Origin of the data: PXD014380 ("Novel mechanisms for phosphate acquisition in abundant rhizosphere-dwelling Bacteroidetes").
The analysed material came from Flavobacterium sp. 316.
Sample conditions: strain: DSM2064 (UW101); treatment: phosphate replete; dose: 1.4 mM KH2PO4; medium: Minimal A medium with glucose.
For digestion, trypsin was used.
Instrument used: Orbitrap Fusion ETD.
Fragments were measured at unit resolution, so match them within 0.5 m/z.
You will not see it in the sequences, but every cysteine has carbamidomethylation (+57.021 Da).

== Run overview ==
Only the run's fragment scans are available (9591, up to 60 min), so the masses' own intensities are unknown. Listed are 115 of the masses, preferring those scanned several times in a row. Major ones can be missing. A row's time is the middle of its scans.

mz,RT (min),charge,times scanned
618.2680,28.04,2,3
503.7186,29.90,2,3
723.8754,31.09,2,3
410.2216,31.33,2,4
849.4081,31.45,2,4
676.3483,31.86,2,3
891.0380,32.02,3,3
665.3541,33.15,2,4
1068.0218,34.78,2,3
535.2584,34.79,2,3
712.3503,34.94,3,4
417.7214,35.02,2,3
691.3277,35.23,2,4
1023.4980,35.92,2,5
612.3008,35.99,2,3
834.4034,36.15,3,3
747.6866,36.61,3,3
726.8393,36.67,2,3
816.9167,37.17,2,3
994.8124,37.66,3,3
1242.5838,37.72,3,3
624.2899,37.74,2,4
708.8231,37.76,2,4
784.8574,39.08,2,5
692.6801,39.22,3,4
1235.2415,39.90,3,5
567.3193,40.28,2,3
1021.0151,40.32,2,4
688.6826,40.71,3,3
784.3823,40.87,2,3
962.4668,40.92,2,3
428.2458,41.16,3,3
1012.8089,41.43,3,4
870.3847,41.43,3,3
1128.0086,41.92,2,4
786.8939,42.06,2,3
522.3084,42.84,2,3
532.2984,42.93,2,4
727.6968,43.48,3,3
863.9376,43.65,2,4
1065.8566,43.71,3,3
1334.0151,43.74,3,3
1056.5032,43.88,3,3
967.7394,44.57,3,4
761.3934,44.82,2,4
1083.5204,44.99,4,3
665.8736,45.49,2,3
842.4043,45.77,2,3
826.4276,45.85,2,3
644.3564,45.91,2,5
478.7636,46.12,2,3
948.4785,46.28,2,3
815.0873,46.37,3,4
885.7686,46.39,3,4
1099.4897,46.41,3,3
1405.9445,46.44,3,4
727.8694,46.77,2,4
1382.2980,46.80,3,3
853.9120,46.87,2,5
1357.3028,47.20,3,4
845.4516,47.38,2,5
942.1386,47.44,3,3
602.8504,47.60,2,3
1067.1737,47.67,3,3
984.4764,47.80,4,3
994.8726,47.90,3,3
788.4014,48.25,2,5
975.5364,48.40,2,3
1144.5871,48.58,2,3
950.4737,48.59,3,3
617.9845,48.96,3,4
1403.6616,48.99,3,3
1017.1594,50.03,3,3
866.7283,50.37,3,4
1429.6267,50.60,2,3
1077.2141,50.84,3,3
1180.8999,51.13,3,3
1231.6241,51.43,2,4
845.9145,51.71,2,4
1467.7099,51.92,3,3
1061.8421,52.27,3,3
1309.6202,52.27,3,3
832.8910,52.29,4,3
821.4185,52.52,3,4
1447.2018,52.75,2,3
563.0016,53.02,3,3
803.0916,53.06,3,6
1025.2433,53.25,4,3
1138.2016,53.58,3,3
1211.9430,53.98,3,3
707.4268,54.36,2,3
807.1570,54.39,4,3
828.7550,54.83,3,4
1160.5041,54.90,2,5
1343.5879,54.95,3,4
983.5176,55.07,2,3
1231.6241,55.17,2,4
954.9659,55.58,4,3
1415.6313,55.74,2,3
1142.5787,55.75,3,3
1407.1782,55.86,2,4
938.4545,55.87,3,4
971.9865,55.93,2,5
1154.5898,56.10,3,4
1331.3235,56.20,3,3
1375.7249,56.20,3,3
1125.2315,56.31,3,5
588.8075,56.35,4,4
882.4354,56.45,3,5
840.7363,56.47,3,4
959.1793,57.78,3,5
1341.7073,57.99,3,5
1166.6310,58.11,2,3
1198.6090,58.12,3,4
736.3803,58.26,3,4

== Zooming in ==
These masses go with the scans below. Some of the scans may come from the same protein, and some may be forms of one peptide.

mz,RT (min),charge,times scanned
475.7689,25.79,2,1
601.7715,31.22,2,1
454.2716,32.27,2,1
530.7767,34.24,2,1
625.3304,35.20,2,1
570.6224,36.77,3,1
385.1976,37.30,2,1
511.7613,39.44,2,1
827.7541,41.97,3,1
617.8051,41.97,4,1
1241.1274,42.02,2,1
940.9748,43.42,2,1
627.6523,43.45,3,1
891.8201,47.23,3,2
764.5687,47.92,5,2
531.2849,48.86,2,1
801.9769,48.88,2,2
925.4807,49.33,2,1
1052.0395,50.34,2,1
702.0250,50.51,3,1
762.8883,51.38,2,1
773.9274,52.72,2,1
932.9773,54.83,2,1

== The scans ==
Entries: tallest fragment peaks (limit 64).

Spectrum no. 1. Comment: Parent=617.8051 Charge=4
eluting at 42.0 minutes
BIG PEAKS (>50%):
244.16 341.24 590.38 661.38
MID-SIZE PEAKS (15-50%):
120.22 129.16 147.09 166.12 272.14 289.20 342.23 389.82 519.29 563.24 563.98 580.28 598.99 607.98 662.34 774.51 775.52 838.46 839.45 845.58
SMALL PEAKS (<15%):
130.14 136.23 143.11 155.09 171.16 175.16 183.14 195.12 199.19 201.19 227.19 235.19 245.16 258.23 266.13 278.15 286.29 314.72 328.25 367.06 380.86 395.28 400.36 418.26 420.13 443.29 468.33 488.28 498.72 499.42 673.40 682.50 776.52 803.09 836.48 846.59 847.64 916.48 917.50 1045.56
Ions assigned: 175.16 = y1, 289.20 = y2, 418.26 = y3, 519.29 = y4, 590.38 = y5, 661.38 = y6, 774.51 = y7, 845.58 = y8, 916.48 = y9, 1045.56 = y10, 235.19 = b2, 443.29 = b4, 580.28 = b5, 389.82 = b7++, 498.72 = b9++, 598.99 = b11++, 272.14 = y2-NH3, 120.22 = imm. F, 662.34 = y6 M+1, 775.52 = y7 M+1, 846.59 = y8 M+1
Top hit: M[+15.9949]SHAHPTFAEAVKEAALAATENR, firm

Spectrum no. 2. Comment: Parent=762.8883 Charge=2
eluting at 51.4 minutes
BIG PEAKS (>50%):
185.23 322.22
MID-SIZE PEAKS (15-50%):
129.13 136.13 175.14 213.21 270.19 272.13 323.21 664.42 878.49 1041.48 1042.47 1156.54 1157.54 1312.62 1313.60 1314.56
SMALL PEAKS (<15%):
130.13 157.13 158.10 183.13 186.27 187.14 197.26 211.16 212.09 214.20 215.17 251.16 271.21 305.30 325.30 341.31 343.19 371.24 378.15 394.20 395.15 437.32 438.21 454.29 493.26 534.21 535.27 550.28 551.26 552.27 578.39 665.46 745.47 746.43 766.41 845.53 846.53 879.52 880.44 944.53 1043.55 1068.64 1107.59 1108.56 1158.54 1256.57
Ions assigned: 175.14 = y1, 322.22 = y2, 437.32 = y3, 551.26 = y4, 664.42 = y5, 878.49 = y7, 1041.48 = y8, 1156.54 = y9, 1312.62 = y11, 213.21 = b2, 270.19 = b3, 157.13 = y1-H2O, 305.30 = y2-NH3, 534.21 = y4-NH3, 745.47 = y6-H2O, 185.23 = a2, 341.31 = a4, 136.13 = imm. Y, 552.27 = y4 M+1, 879.52 = y7 M+1
Top hit: IVGVDYDVINDFR, firm

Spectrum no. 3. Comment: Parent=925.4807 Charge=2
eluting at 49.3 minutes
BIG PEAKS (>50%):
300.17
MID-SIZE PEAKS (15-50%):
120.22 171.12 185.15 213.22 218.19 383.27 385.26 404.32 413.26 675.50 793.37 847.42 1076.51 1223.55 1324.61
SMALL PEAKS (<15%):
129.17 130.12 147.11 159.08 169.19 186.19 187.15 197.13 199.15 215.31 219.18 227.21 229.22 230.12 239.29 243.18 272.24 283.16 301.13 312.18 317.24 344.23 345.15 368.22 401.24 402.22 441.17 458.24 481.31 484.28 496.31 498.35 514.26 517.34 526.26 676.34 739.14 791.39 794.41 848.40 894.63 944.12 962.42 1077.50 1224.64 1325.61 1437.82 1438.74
Ions assigned: none made
Top hit: no confident match

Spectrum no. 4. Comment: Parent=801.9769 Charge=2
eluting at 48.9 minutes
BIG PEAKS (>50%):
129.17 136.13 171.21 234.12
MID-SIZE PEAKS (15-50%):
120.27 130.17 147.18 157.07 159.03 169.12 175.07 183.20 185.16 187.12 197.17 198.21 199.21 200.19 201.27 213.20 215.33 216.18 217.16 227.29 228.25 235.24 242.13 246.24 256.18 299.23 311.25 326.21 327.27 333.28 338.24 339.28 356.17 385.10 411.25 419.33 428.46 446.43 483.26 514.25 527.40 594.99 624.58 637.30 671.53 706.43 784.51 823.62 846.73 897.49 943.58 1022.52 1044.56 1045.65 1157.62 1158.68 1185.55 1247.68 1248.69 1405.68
Ions assigned: none made
Top hit: no reliable match

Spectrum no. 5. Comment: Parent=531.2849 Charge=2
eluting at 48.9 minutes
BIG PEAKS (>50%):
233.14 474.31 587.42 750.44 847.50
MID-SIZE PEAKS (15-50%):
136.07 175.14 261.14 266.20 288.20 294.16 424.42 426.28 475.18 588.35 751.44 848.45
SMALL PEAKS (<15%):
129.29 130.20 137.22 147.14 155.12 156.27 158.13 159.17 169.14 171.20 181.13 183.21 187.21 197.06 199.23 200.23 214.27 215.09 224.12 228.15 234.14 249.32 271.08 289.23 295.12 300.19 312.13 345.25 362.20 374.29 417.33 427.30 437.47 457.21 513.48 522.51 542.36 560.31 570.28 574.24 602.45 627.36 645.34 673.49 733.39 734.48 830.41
Ions assigned: 175.14 = y1, 288.20 = y2, 417.33 = y3, 474.31 = y4, 587.42 = y5, 750.44 = y6, 847.50 = y7, 424.42 = y7++, 215.09 = b2, 312.13 = b3, 588.35 = b5, 645.34 = b6, 158.13 = y1-NH3, 733.39 = y6-NH3, 830.41 = y7-NH3, 197.06 = b2-H2O, 294.16 = b3-H2O, 457.21 = b4-H2O, 627.36 = b6-H2O, 187.21 = a2, 560.31 = a5, 522.51 = precursor-H2O++, 136.07 = imm. Y, 751.44 = y6 M+1, 848.45 = y7 M+1
Top hit: [+42.0106]-ATPYLGEIR, firm

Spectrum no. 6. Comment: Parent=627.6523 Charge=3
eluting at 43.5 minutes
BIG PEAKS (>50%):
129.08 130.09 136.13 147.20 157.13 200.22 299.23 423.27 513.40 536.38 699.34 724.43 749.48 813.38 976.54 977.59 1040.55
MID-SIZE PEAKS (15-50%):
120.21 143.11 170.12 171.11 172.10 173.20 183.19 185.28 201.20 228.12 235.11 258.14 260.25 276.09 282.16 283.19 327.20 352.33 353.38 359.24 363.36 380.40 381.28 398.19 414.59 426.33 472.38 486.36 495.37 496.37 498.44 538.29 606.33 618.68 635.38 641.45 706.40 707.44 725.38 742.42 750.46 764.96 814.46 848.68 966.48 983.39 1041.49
Ions assigned: none made
Top hit: unknown

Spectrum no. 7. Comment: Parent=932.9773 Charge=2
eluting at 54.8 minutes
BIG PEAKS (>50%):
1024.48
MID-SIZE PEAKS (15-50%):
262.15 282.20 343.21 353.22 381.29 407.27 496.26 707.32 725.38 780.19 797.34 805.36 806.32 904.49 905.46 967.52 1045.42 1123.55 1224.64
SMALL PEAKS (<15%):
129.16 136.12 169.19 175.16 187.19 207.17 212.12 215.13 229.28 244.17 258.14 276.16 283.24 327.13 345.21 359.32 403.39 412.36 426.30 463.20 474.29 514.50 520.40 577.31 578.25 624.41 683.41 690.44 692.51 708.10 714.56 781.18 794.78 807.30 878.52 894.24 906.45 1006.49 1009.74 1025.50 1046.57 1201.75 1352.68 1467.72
Ions assigned: none made
Top hit: unidentified

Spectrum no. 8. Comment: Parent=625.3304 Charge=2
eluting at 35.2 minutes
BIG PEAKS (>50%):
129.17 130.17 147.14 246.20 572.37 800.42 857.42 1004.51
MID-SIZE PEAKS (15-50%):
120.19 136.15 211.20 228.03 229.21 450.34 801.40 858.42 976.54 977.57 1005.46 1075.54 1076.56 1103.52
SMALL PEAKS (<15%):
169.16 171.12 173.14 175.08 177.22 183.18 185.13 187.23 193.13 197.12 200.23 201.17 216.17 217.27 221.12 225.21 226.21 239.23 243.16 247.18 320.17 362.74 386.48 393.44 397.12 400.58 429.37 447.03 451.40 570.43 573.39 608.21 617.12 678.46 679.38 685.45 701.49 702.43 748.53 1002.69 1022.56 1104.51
Ions assigned: 147.14 = y1, 246.20 = y2, 450.34 = y4, 678.46 = y6, 1022.56 = y10, 228.03 = b2, 572.37 = b6, 685.45 = b7, 800.42 = b8, 857.42 = b9, 1004.51 = b10, 1103.52 = b11, 129.17 = y1-H2O, 211.20 = b2-NH3, 200.23 = a2, 429.37 = a5 or b9++, 120.19 = imm. F, 451.40 = y4 M+1, 573.39 = b6 M+1, 801.40 = b8 M+1, 858.42 = b9 M+1, 1005.46 = b10 M+1, 1104.51 = b11 M+1
Top hit: ARASADLDGFVK, firm

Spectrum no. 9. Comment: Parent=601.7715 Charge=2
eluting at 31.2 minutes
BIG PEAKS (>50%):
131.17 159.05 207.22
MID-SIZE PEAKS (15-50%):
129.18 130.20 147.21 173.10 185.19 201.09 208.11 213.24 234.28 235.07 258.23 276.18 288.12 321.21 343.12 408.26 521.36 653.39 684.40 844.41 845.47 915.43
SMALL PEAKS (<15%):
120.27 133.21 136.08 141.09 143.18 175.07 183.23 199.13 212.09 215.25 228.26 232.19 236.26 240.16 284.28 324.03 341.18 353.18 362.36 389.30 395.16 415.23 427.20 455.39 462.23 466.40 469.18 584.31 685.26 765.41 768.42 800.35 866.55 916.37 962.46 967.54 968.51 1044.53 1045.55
Ions assigned: 147.21 = y1, 234.28 = y2, 321.21 = y3, 408.26 = y4, 521.36 = y5, 684.40 = y6, 844.41 = y7, 915.43 = y8, 1044.53 = y9, 159.05 = b2, 288.12 = b3, 129.18 = y1-H2O, 141.09 = b2-H2O, 341.18 = b4-H2O, 131.17 = a2, 136.08 = imm. Y, 685.26 = y6 M+1, 845.47 = y7 M+1, 916.37 = y8 M+1, 1045.55 = y9 M+1
Top hit: SAEACYISSSK, firm

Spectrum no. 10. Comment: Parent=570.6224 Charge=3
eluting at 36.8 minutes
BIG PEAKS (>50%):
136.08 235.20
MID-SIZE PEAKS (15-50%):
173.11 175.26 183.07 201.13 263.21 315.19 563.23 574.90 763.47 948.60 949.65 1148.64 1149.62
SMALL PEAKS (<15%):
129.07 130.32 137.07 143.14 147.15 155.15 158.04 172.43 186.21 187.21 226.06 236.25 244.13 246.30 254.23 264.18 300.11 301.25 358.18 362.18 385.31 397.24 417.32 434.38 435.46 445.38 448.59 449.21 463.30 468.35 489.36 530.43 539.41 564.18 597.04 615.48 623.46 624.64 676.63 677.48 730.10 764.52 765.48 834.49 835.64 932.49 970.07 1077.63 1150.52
Ions assigned: 175.26 = y1, 434.38 = y3, 563.23 = y4, 763.47 = y6, 834.49 = y7, 948.60 = y8, 1077.63 = y9, 539.41 = y9++, 1148.64 = y10, 574.90 = y10++, 201.13 = b2, 300.11 = b3, 463.30 = b4, 417.32 = y3-NH3, 530.43 = y9-H2O++, 183.07 = b2-H2O, 173.11 = a2, 136.08 = imm. Y, 564.18 = y4 M+1
Top hit: EAVYVAENASLEMKR, firm

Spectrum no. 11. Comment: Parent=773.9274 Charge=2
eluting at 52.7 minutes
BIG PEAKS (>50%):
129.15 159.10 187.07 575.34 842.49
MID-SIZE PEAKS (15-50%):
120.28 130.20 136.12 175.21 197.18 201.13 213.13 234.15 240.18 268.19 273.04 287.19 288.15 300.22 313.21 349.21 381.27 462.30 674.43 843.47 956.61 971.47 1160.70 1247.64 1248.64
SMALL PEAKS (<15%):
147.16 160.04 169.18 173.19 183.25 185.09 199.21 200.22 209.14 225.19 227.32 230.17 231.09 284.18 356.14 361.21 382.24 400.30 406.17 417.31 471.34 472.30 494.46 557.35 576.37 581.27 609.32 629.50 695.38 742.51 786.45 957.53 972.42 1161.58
Ions assigned: 147.16 = y1, 234.15 = y2, 349.21 = y3, 462.30 = y4, 575.34 = y5, 674.43 = y6, 842.49 = y8, 956.61 = y9, 1160.70 = y11, 1247.64 = y12, 187.07 = b2, 300.22 = b3, 129.15 = y1-H2O, 557.35 = y5-H2O, 169.18 = b2-H2O, 159.10 = a2, 576.37 = y5 M+1, 843.47 = y8 M+1, 957.53 = y9 M+1, 1161.58 = y11 M+1, 1248.64 = y12 M+1
Top hit: SVISGFNPAVLLDSK, firm

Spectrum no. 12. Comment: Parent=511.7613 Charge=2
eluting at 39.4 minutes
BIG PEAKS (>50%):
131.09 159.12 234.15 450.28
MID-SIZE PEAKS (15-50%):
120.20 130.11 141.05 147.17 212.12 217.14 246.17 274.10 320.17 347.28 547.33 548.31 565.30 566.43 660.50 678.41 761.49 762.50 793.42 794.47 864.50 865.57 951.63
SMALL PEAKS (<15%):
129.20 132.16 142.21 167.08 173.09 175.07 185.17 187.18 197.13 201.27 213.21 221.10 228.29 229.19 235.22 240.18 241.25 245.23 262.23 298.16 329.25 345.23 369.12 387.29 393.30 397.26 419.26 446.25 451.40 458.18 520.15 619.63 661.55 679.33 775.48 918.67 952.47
Against scan 8, this peptide measures about 227.14 Da lighter. The peaks in common include that scan's y1, y2, y4 and y6. Shifted by that mass: scan 8's b6 to 345.23 (b4 here), b7 to 458.18 (b5 here).
Ions assigned: 147.17 = y1, 246.17 = y2, 393.30 = y3, 450.28 = y4, 565.30 = y5, 678.41 = y6, 793.42 = y7, 397.26 = y7++, 864.50 = y8, 951.63 = y9, 159.12 = b2, 345.23 = b4, 458.18 = b5, 129.20 = y1-H2O, 130.11 = y1-NH3, 228.29 = y2-H2O, 547.33 = y5-H2O, 775.48 = y7-H2O, 141.05 = b2-H2O, 212.12 = b3-H2O, 131.09 = a2, 120.20 = imm. F, 451.40 = y4 M+1, 566.43 = y5 M+1, 679.33 = y6 M+1, 794.47 = y7 M+1, 865.57 = y8 M+1, 952.47 = y9 M+1
Top hit: ASADLDGFVK, firm

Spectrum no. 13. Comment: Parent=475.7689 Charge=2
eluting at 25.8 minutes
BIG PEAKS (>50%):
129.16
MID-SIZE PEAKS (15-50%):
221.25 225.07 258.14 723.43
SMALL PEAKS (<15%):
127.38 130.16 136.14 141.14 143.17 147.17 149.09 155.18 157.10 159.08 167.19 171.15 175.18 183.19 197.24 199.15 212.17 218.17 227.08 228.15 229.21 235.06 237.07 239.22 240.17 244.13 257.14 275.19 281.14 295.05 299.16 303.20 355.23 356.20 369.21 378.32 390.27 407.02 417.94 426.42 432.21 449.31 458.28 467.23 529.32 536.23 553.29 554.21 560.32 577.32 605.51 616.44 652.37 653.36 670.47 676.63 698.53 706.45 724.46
Ions assigned: 147.17 = y1, 275.19 = y2, 390.27 = y3, 553.29 = y4, 652.37 = y5, 723.43 = y6, 228.15 = b2, 299.16 = b3, 129.16 = y1-H2O, 257.14 = y2-H2O, 258.14 = y2-NH3, 536.23 = y4-NH3, 136.14 = imm. Y, 554.21 = y4 M+1, 653.36 = y5 M+1, 724.46 = y6 M+1
Top hit: VKAVYDQK, firm

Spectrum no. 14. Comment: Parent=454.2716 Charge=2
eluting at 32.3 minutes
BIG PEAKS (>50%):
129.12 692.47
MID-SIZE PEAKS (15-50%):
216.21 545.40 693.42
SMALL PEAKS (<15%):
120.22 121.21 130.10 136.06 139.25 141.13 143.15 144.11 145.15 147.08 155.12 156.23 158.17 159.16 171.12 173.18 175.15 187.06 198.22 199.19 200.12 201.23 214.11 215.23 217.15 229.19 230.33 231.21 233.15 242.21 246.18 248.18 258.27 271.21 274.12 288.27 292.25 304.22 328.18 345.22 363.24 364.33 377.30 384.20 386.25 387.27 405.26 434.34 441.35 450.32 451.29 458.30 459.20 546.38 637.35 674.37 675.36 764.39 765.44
Ions assigned: 175.15 = y1, 304.22 = y2, 545.40 = y4, 692.47 = y5, 216.21 = b2, 363.24 = b3, 674.37 = y5-H2O, 198.22 = b2-H2O, 345.22 = b3-H2O, 458.30 = b4-H2O, 120.22 = imm. F, 364.33 = b3 M+1, 459.20 = b4-H2O M+1, 546.38 = y4 M+1, 693.42 = y5 M+1
Top hit: KSFLKER, good

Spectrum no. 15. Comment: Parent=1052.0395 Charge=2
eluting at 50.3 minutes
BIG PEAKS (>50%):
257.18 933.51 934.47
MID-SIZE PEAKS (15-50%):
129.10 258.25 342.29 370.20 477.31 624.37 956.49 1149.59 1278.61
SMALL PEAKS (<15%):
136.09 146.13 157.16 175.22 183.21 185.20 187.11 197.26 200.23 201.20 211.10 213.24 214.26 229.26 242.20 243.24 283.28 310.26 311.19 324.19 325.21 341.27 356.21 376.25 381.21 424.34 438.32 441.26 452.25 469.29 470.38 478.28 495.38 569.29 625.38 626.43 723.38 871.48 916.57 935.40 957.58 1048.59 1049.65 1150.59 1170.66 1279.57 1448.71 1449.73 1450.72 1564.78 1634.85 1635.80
Ions assigned: 175.22 = y1, 376.25 = y3, 477.31 = y4, 624.37 = y5, 723.38 = y6, 933.51 = y8, 1048.59 = y9, 1149.59 = y10, 1278.61 = y11, 1448.71 = y13, 1634.85 = y15, 129.10 = b2, 257.18 = b3, 370.20 = b4, 469.29 = b5, 1170.66 = b12, 157.16 = y1-H2O, 916.57 = y8-NH3, 452.25 = b5-NH3, 229.26 = a3, 342.29 = a4, 441.26 = a5, 478.28 = y4 M+1, 625.38 = y5 M+1, 934.47 = y8 M+1, 1049.65 = y9 M+1, 1150.59 = y10 M+1, 1279.57 = y11 M+1, 1449.73 = y13 M+1, 1635.80 = y15 M+1
Top hit: GAQLVADGLETDPIVFTSNR, firm

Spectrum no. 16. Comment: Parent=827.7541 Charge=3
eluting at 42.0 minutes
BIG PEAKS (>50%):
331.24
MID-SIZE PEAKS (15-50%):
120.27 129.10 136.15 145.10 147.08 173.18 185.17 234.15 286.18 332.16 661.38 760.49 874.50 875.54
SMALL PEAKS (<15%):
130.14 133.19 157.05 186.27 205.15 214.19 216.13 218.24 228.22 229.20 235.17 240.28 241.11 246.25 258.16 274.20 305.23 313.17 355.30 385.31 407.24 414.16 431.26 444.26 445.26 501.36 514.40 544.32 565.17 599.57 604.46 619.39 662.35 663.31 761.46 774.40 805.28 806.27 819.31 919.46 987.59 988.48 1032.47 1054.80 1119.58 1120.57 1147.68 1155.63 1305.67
Ions assigned: 147.08 = y1, 234.15 = y2, 331.24 = y3, 444.26 = y4, 604.46 = y5, 661.38 = y6, 760.49 = y7, 874.50 = y8, 987.59 = y9, 1147.68 = y10, 1305.67 = y12, 173.18 = b2, 286.18 = b3, 385.31 = b4, 514.40 = b5, 919.46 = b8, 1119.58 = b10, 129.10 = y1-H2O, 216.13 = y2-H2O, 145.10 = a2, 136.15 = imm. Y, 662.35 = y6 M+1, 761.46 = y7 M+1, 875.54 = y8 M+1, 988.48 = y9 M+1
Top hit: TAIVEKYNSLGGTCLNVGCIPSK, firm

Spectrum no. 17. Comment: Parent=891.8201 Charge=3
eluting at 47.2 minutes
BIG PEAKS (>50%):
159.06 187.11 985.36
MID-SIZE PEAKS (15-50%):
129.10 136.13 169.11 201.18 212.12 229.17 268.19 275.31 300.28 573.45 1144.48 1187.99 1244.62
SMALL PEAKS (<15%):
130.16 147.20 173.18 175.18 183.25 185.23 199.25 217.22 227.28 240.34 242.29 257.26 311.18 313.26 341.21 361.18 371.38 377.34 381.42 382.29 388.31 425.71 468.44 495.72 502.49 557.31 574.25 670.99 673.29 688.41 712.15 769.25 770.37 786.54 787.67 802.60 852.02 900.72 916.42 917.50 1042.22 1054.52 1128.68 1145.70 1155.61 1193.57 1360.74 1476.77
Relative to scan 11, this peptide measures about 1126.60 Da heavier. Shared peaks include that scan's b2, b3 and y1. Shifted by that mass: scan 11's y2 to 1360.74 (y12 here).
Ions assigned: 147.20 = y1, 275.31 = y2, 388.31 = y3, 502.49 = y4, 573.45 = y5, 802.60 = y7, 1145.70 = y10, 1360.74 = y12, 985.36 = y18++, 1144.48 = y21++, 1187.99 = y22++, 1244.62 = y23++, 187.11 = b2, 300.28 = b3, 129.10 = y1-H2O, 257.26 = y2-H2O, 371.38 = y3-NH3, 1128.68 = y10-NH3, 169.11 = b2-H2O, 159.06 = a2, 688.41 = y6 or b7-NH3, 1042.22 = y19++ or b20-H2O++
Top hit: SVISGFNPAVLLDSKTEINDANLKK, firm

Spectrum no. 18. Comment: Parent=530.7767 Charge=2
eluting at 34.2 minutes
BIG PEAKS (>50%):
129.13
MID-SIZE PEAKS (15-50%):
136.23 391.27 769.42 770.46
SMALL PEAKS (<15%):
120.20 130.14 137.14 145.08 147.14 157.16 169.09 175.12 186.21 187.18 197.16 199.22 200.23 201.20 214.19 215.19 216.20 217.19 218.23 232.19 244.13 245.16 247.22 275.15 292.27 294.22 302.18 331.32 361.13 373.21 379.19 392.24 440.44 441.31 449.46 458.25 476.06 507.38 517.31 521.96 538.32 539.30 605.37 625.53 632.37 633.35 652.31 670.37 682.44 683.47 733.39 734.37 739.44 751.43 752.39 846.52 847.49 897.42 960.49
Ions assigned: 147.14 = y1, 294.22 = y2, 391.27 = y3, 538.32 = y4, 682.44 = y6, 769.42 = y7, 449.46 = y8++, 292.27 = b2, 379.19 = b3, 670.37 = b6, 129.13 = y1-H2O, 373.21 = y3-H2O, 751.43 = y7-H2O, 275.15 = b2-NH3, 361.13 = b3-H2O, 521.96 = precursor-H2O++, 120.20 = imm. F, 392.24 = y3 M+1, 683.47 = y6 M+1, 770.46 = y7 M+1
Top hit: YKSGSFPFK, firm

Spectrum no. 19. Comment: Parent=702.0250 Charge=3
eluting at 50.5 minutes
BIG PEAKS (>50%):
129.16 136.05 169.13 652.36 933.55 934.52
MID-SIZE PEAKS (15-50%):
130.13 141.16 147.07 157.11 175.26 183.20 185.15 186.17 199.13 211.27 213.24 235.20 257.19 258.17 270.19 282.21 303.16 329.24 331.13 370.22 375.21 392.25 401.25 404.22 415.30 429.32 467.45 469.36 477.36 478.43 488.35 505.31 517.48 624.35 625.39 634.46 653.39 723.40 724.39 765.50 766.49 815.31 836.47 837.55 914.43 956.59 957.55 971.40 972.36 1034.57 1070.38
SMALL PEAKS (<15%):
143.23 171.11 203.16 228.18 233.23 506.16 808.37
Ions assigned: 175.26 = y1, 477.36 = y4, 624.35 = y5, 723.40 = y6, 836.47 = y7, 933.55 = y8, 467.45 = y8++, 129.16 = b2, 257.19 = b3, 370.22 = b4, 469.36 = b5, 634.46 = b13++, 157.11 = y1-H2O, 625.39 = y5 M+1, 724.39 = y6 M+1, 837.55 = y7 M+1, 934.52 = y8 M+1
Top hit: GAQLVADGLETDPIVFTSNR picked at isotope +1, speculative; else GAQ[+0.9840]LVADGLETDPIVFTSNR, speculative; else GAQLVADGLETDPIVFTSN[+0.9840]R, speculative

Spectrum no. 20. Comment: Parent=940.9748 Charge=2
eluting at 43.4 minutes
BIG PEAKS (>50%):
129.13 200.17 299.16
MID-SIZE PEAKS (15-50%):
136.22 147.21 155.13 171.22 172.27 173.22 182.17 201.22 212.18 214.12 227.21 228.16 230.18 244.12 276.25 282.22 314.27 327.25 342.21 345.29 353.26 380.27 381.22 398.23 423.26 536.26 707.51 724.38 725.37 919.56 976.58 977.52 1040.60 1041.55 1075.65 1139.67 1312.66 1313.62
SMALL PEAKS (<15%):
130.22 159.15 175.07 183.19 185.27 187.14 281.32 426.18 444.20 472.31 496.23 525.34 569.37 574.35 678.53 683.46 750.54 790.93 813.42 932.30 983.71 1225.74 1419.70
Ions assigned: none made
Top hit: not identified

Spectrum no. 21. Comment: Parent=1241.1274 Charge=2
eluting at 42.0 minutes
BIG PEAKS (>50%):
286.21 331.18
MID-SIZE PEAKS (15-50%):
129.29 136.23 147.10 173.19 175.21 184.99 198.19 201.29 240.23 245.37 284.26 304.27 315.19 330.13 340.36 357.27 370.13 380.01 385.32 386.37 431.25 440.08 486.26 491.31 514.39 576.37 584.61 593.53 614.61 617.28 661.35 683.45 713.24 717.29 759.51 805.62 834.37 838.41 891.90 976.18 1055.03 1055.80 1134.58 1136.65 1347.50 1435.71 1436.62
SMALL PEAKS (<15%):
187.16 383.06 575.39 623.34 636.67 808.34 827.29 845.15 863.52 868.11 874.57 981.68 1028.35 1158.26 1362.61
Same neutral mass as scan 16, at another charge and at about the same time. The peaks in common include scan 16's b2, b3, b4, b5, y1, y3, y6 and y8.
Ions assigned: 147.10 = y1, 331.18 = y3, 661.35 = y6, 874.57 = y8, 1362.61 = y13, 173.19 = b2, 286.21 = b3, 385.32 = b4, 514.39 = b5, 805.62 = b7, 357.27 = a4, 486.26 = a5, 136.23 = imm. Y
Top hit: TAIVEKYNSLGGTCLNVGCIPSK, firm

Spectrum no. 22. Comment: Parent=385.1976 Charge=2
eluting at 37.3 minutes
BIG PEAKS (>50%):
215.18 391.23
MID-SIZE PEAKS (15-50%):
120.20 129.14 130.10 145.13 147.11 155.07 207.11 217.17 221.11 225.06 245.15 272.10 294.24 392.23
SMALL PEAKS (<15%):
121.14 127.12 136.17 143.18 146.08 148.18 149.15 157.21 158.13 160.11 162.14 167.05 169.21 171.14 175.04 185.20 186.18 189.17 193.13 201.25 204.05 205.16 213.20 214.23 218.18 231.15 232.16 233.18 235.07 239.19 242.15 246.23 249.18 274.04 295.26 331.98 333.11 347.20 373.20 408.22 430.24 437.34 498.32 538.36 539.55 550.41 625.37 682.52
Against scan 18, this peptide measures about 291.16 Da lighter. Shared peaks include that scan's y1, y2, y3 and y4.
Ions assigned: 147.11 = y1, 294.24 = y2, 391.23 = y3, 538.36 = y4, 625.37 = y5, 145.13 = b2, 232.16 = b3, 129.14 = y1-H2O, 130.10 = y1-NH3, 127.12 = b2-H2O, 214.23 = b3-H2O, 204.05 = a3, 120.20 = imm. F, 392.23 = y3 M+1, 539.55 = y4 M+1
Top hit: SGSFPFK, firm

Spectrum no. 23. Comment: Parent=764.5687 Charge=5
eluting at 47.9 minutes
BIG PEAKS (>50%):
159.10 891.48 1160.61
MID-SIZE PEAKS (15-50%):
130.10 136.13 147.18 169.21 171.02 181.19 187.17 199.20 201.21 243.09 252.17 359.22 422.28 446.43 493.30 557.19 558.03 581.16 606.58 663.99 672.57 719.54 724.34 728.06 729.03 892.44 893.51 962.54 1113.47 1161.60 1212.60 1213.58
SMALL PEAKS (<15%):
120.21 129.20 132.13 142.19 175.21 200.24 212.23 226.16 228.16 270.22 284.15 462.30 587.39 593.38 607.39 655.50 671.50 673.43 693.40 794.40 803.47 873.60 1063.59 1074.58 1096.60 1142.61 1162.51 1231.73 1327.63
Ions assigned: none made
Top hit: unassigned

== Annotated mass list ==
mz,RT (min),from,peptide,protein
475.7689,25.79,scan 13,VKAVYDQK,a variant or close relative of Peptidyl-dipeptidase Dcp (A0ABY0LZG6)
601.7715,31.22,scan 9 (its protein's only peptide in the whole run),SAEACYISSSK,allB (rests on one peptide)
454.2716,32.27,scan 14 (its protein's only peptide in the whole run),KSFLKER,SGNH/GDSL hydrolase family protein (A0AA94JQW3) (rests on one peptide)
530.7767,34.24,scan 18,YKSGSFPFK,Dihydrolipoyl dehydrogenase (A0ABY0LPA3)
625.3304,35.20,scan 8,ARASADLDGFVK,Dihydrolipoyl dehydrogenase (A0ABY0LPA3)
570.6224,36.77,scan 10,EAVYVAENASLEMKR,T9SS C-terminal target domain-containing protein (A0A444W292)
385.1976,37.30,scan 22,SGSFPFK,Dihydrolipoyl dehydrogenase (A0ABY0LPA3)
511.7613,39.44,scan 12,ASADLDGFVK,Dihydrolipoyl dehydrogenase (A0ABY0LPA3)
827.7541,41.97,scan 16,TAIVEKYNSLGGTCLNVGCIPSK,Dihydrolipoyl dehydrogenase (A0ABY0LPA3)
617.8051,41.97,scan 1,M[+15.9949]SHAHPTFAEAVKEAALAATENR,Dihydrolipoyl dehydrogenase (A0ABY0LPA3)
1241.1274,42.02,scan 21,TAIVEKYNSLGGTCLNVGCIPSK,Dihydrolipoyl dehydrogenase (A0ABY0LPA3)
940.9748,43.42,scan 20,no label,-
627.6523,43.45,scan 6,no label,-
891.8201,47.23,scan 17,SVISGFNPAVLLDSKTEINDANLKK,T9SS C-terminal target domain-containing protein (A0A444W292)
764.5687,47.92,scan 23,no label,-
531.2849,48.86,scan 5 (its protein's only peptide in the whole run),[+42.0106]-ATPYLGEIR,Microcystin-dependent protein (A0ABY0M4U6) (rests on one peptide)
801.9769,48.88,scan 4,no label,-
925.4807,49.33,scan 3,no label,-
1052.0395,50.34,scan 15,GAQLVADGLETDPIVFTSNR,T9SS C-terminal target domain-containing protein (A0A444W292)
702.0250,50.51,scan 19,GAQLVADGLETDPIVFTSNR picked at isotope +1 (only a guess),"T9SS C-terminal target domain-containing protein (A0A444W292), if the peptide is right"
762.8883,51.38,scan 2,IVGVDYDVINDFR,Uncharacterized protein (A0AAI8CIJ8)
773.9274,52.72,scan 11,SVISGFNPAVLLDSK,T9SS C-terminal target domain-containing protein (A0A444W292)
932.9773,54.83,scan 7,no label,-

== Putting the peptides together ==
- Scans 1, 8, 12, 16, 18, 21 and 22: 6 peptides of Dihydrolipoyl dehydrogenase (SAMN02927916_1780, A0ABY0LPA3, Flavobacterium anhuiense). These scans cover residues 29-51, 374-382, 387-398 and 441-463 of its 467 residues.
- Scans 10, 11, 15 and 17: 4 peptides of T9SS C-terminal target domain-containing protein (NU08_0578, A0A444W292, Flavobacterium anhuiense). These scans cover residues 105-124 and 318-357 of its 430 residues. Scan 19 may belong here too.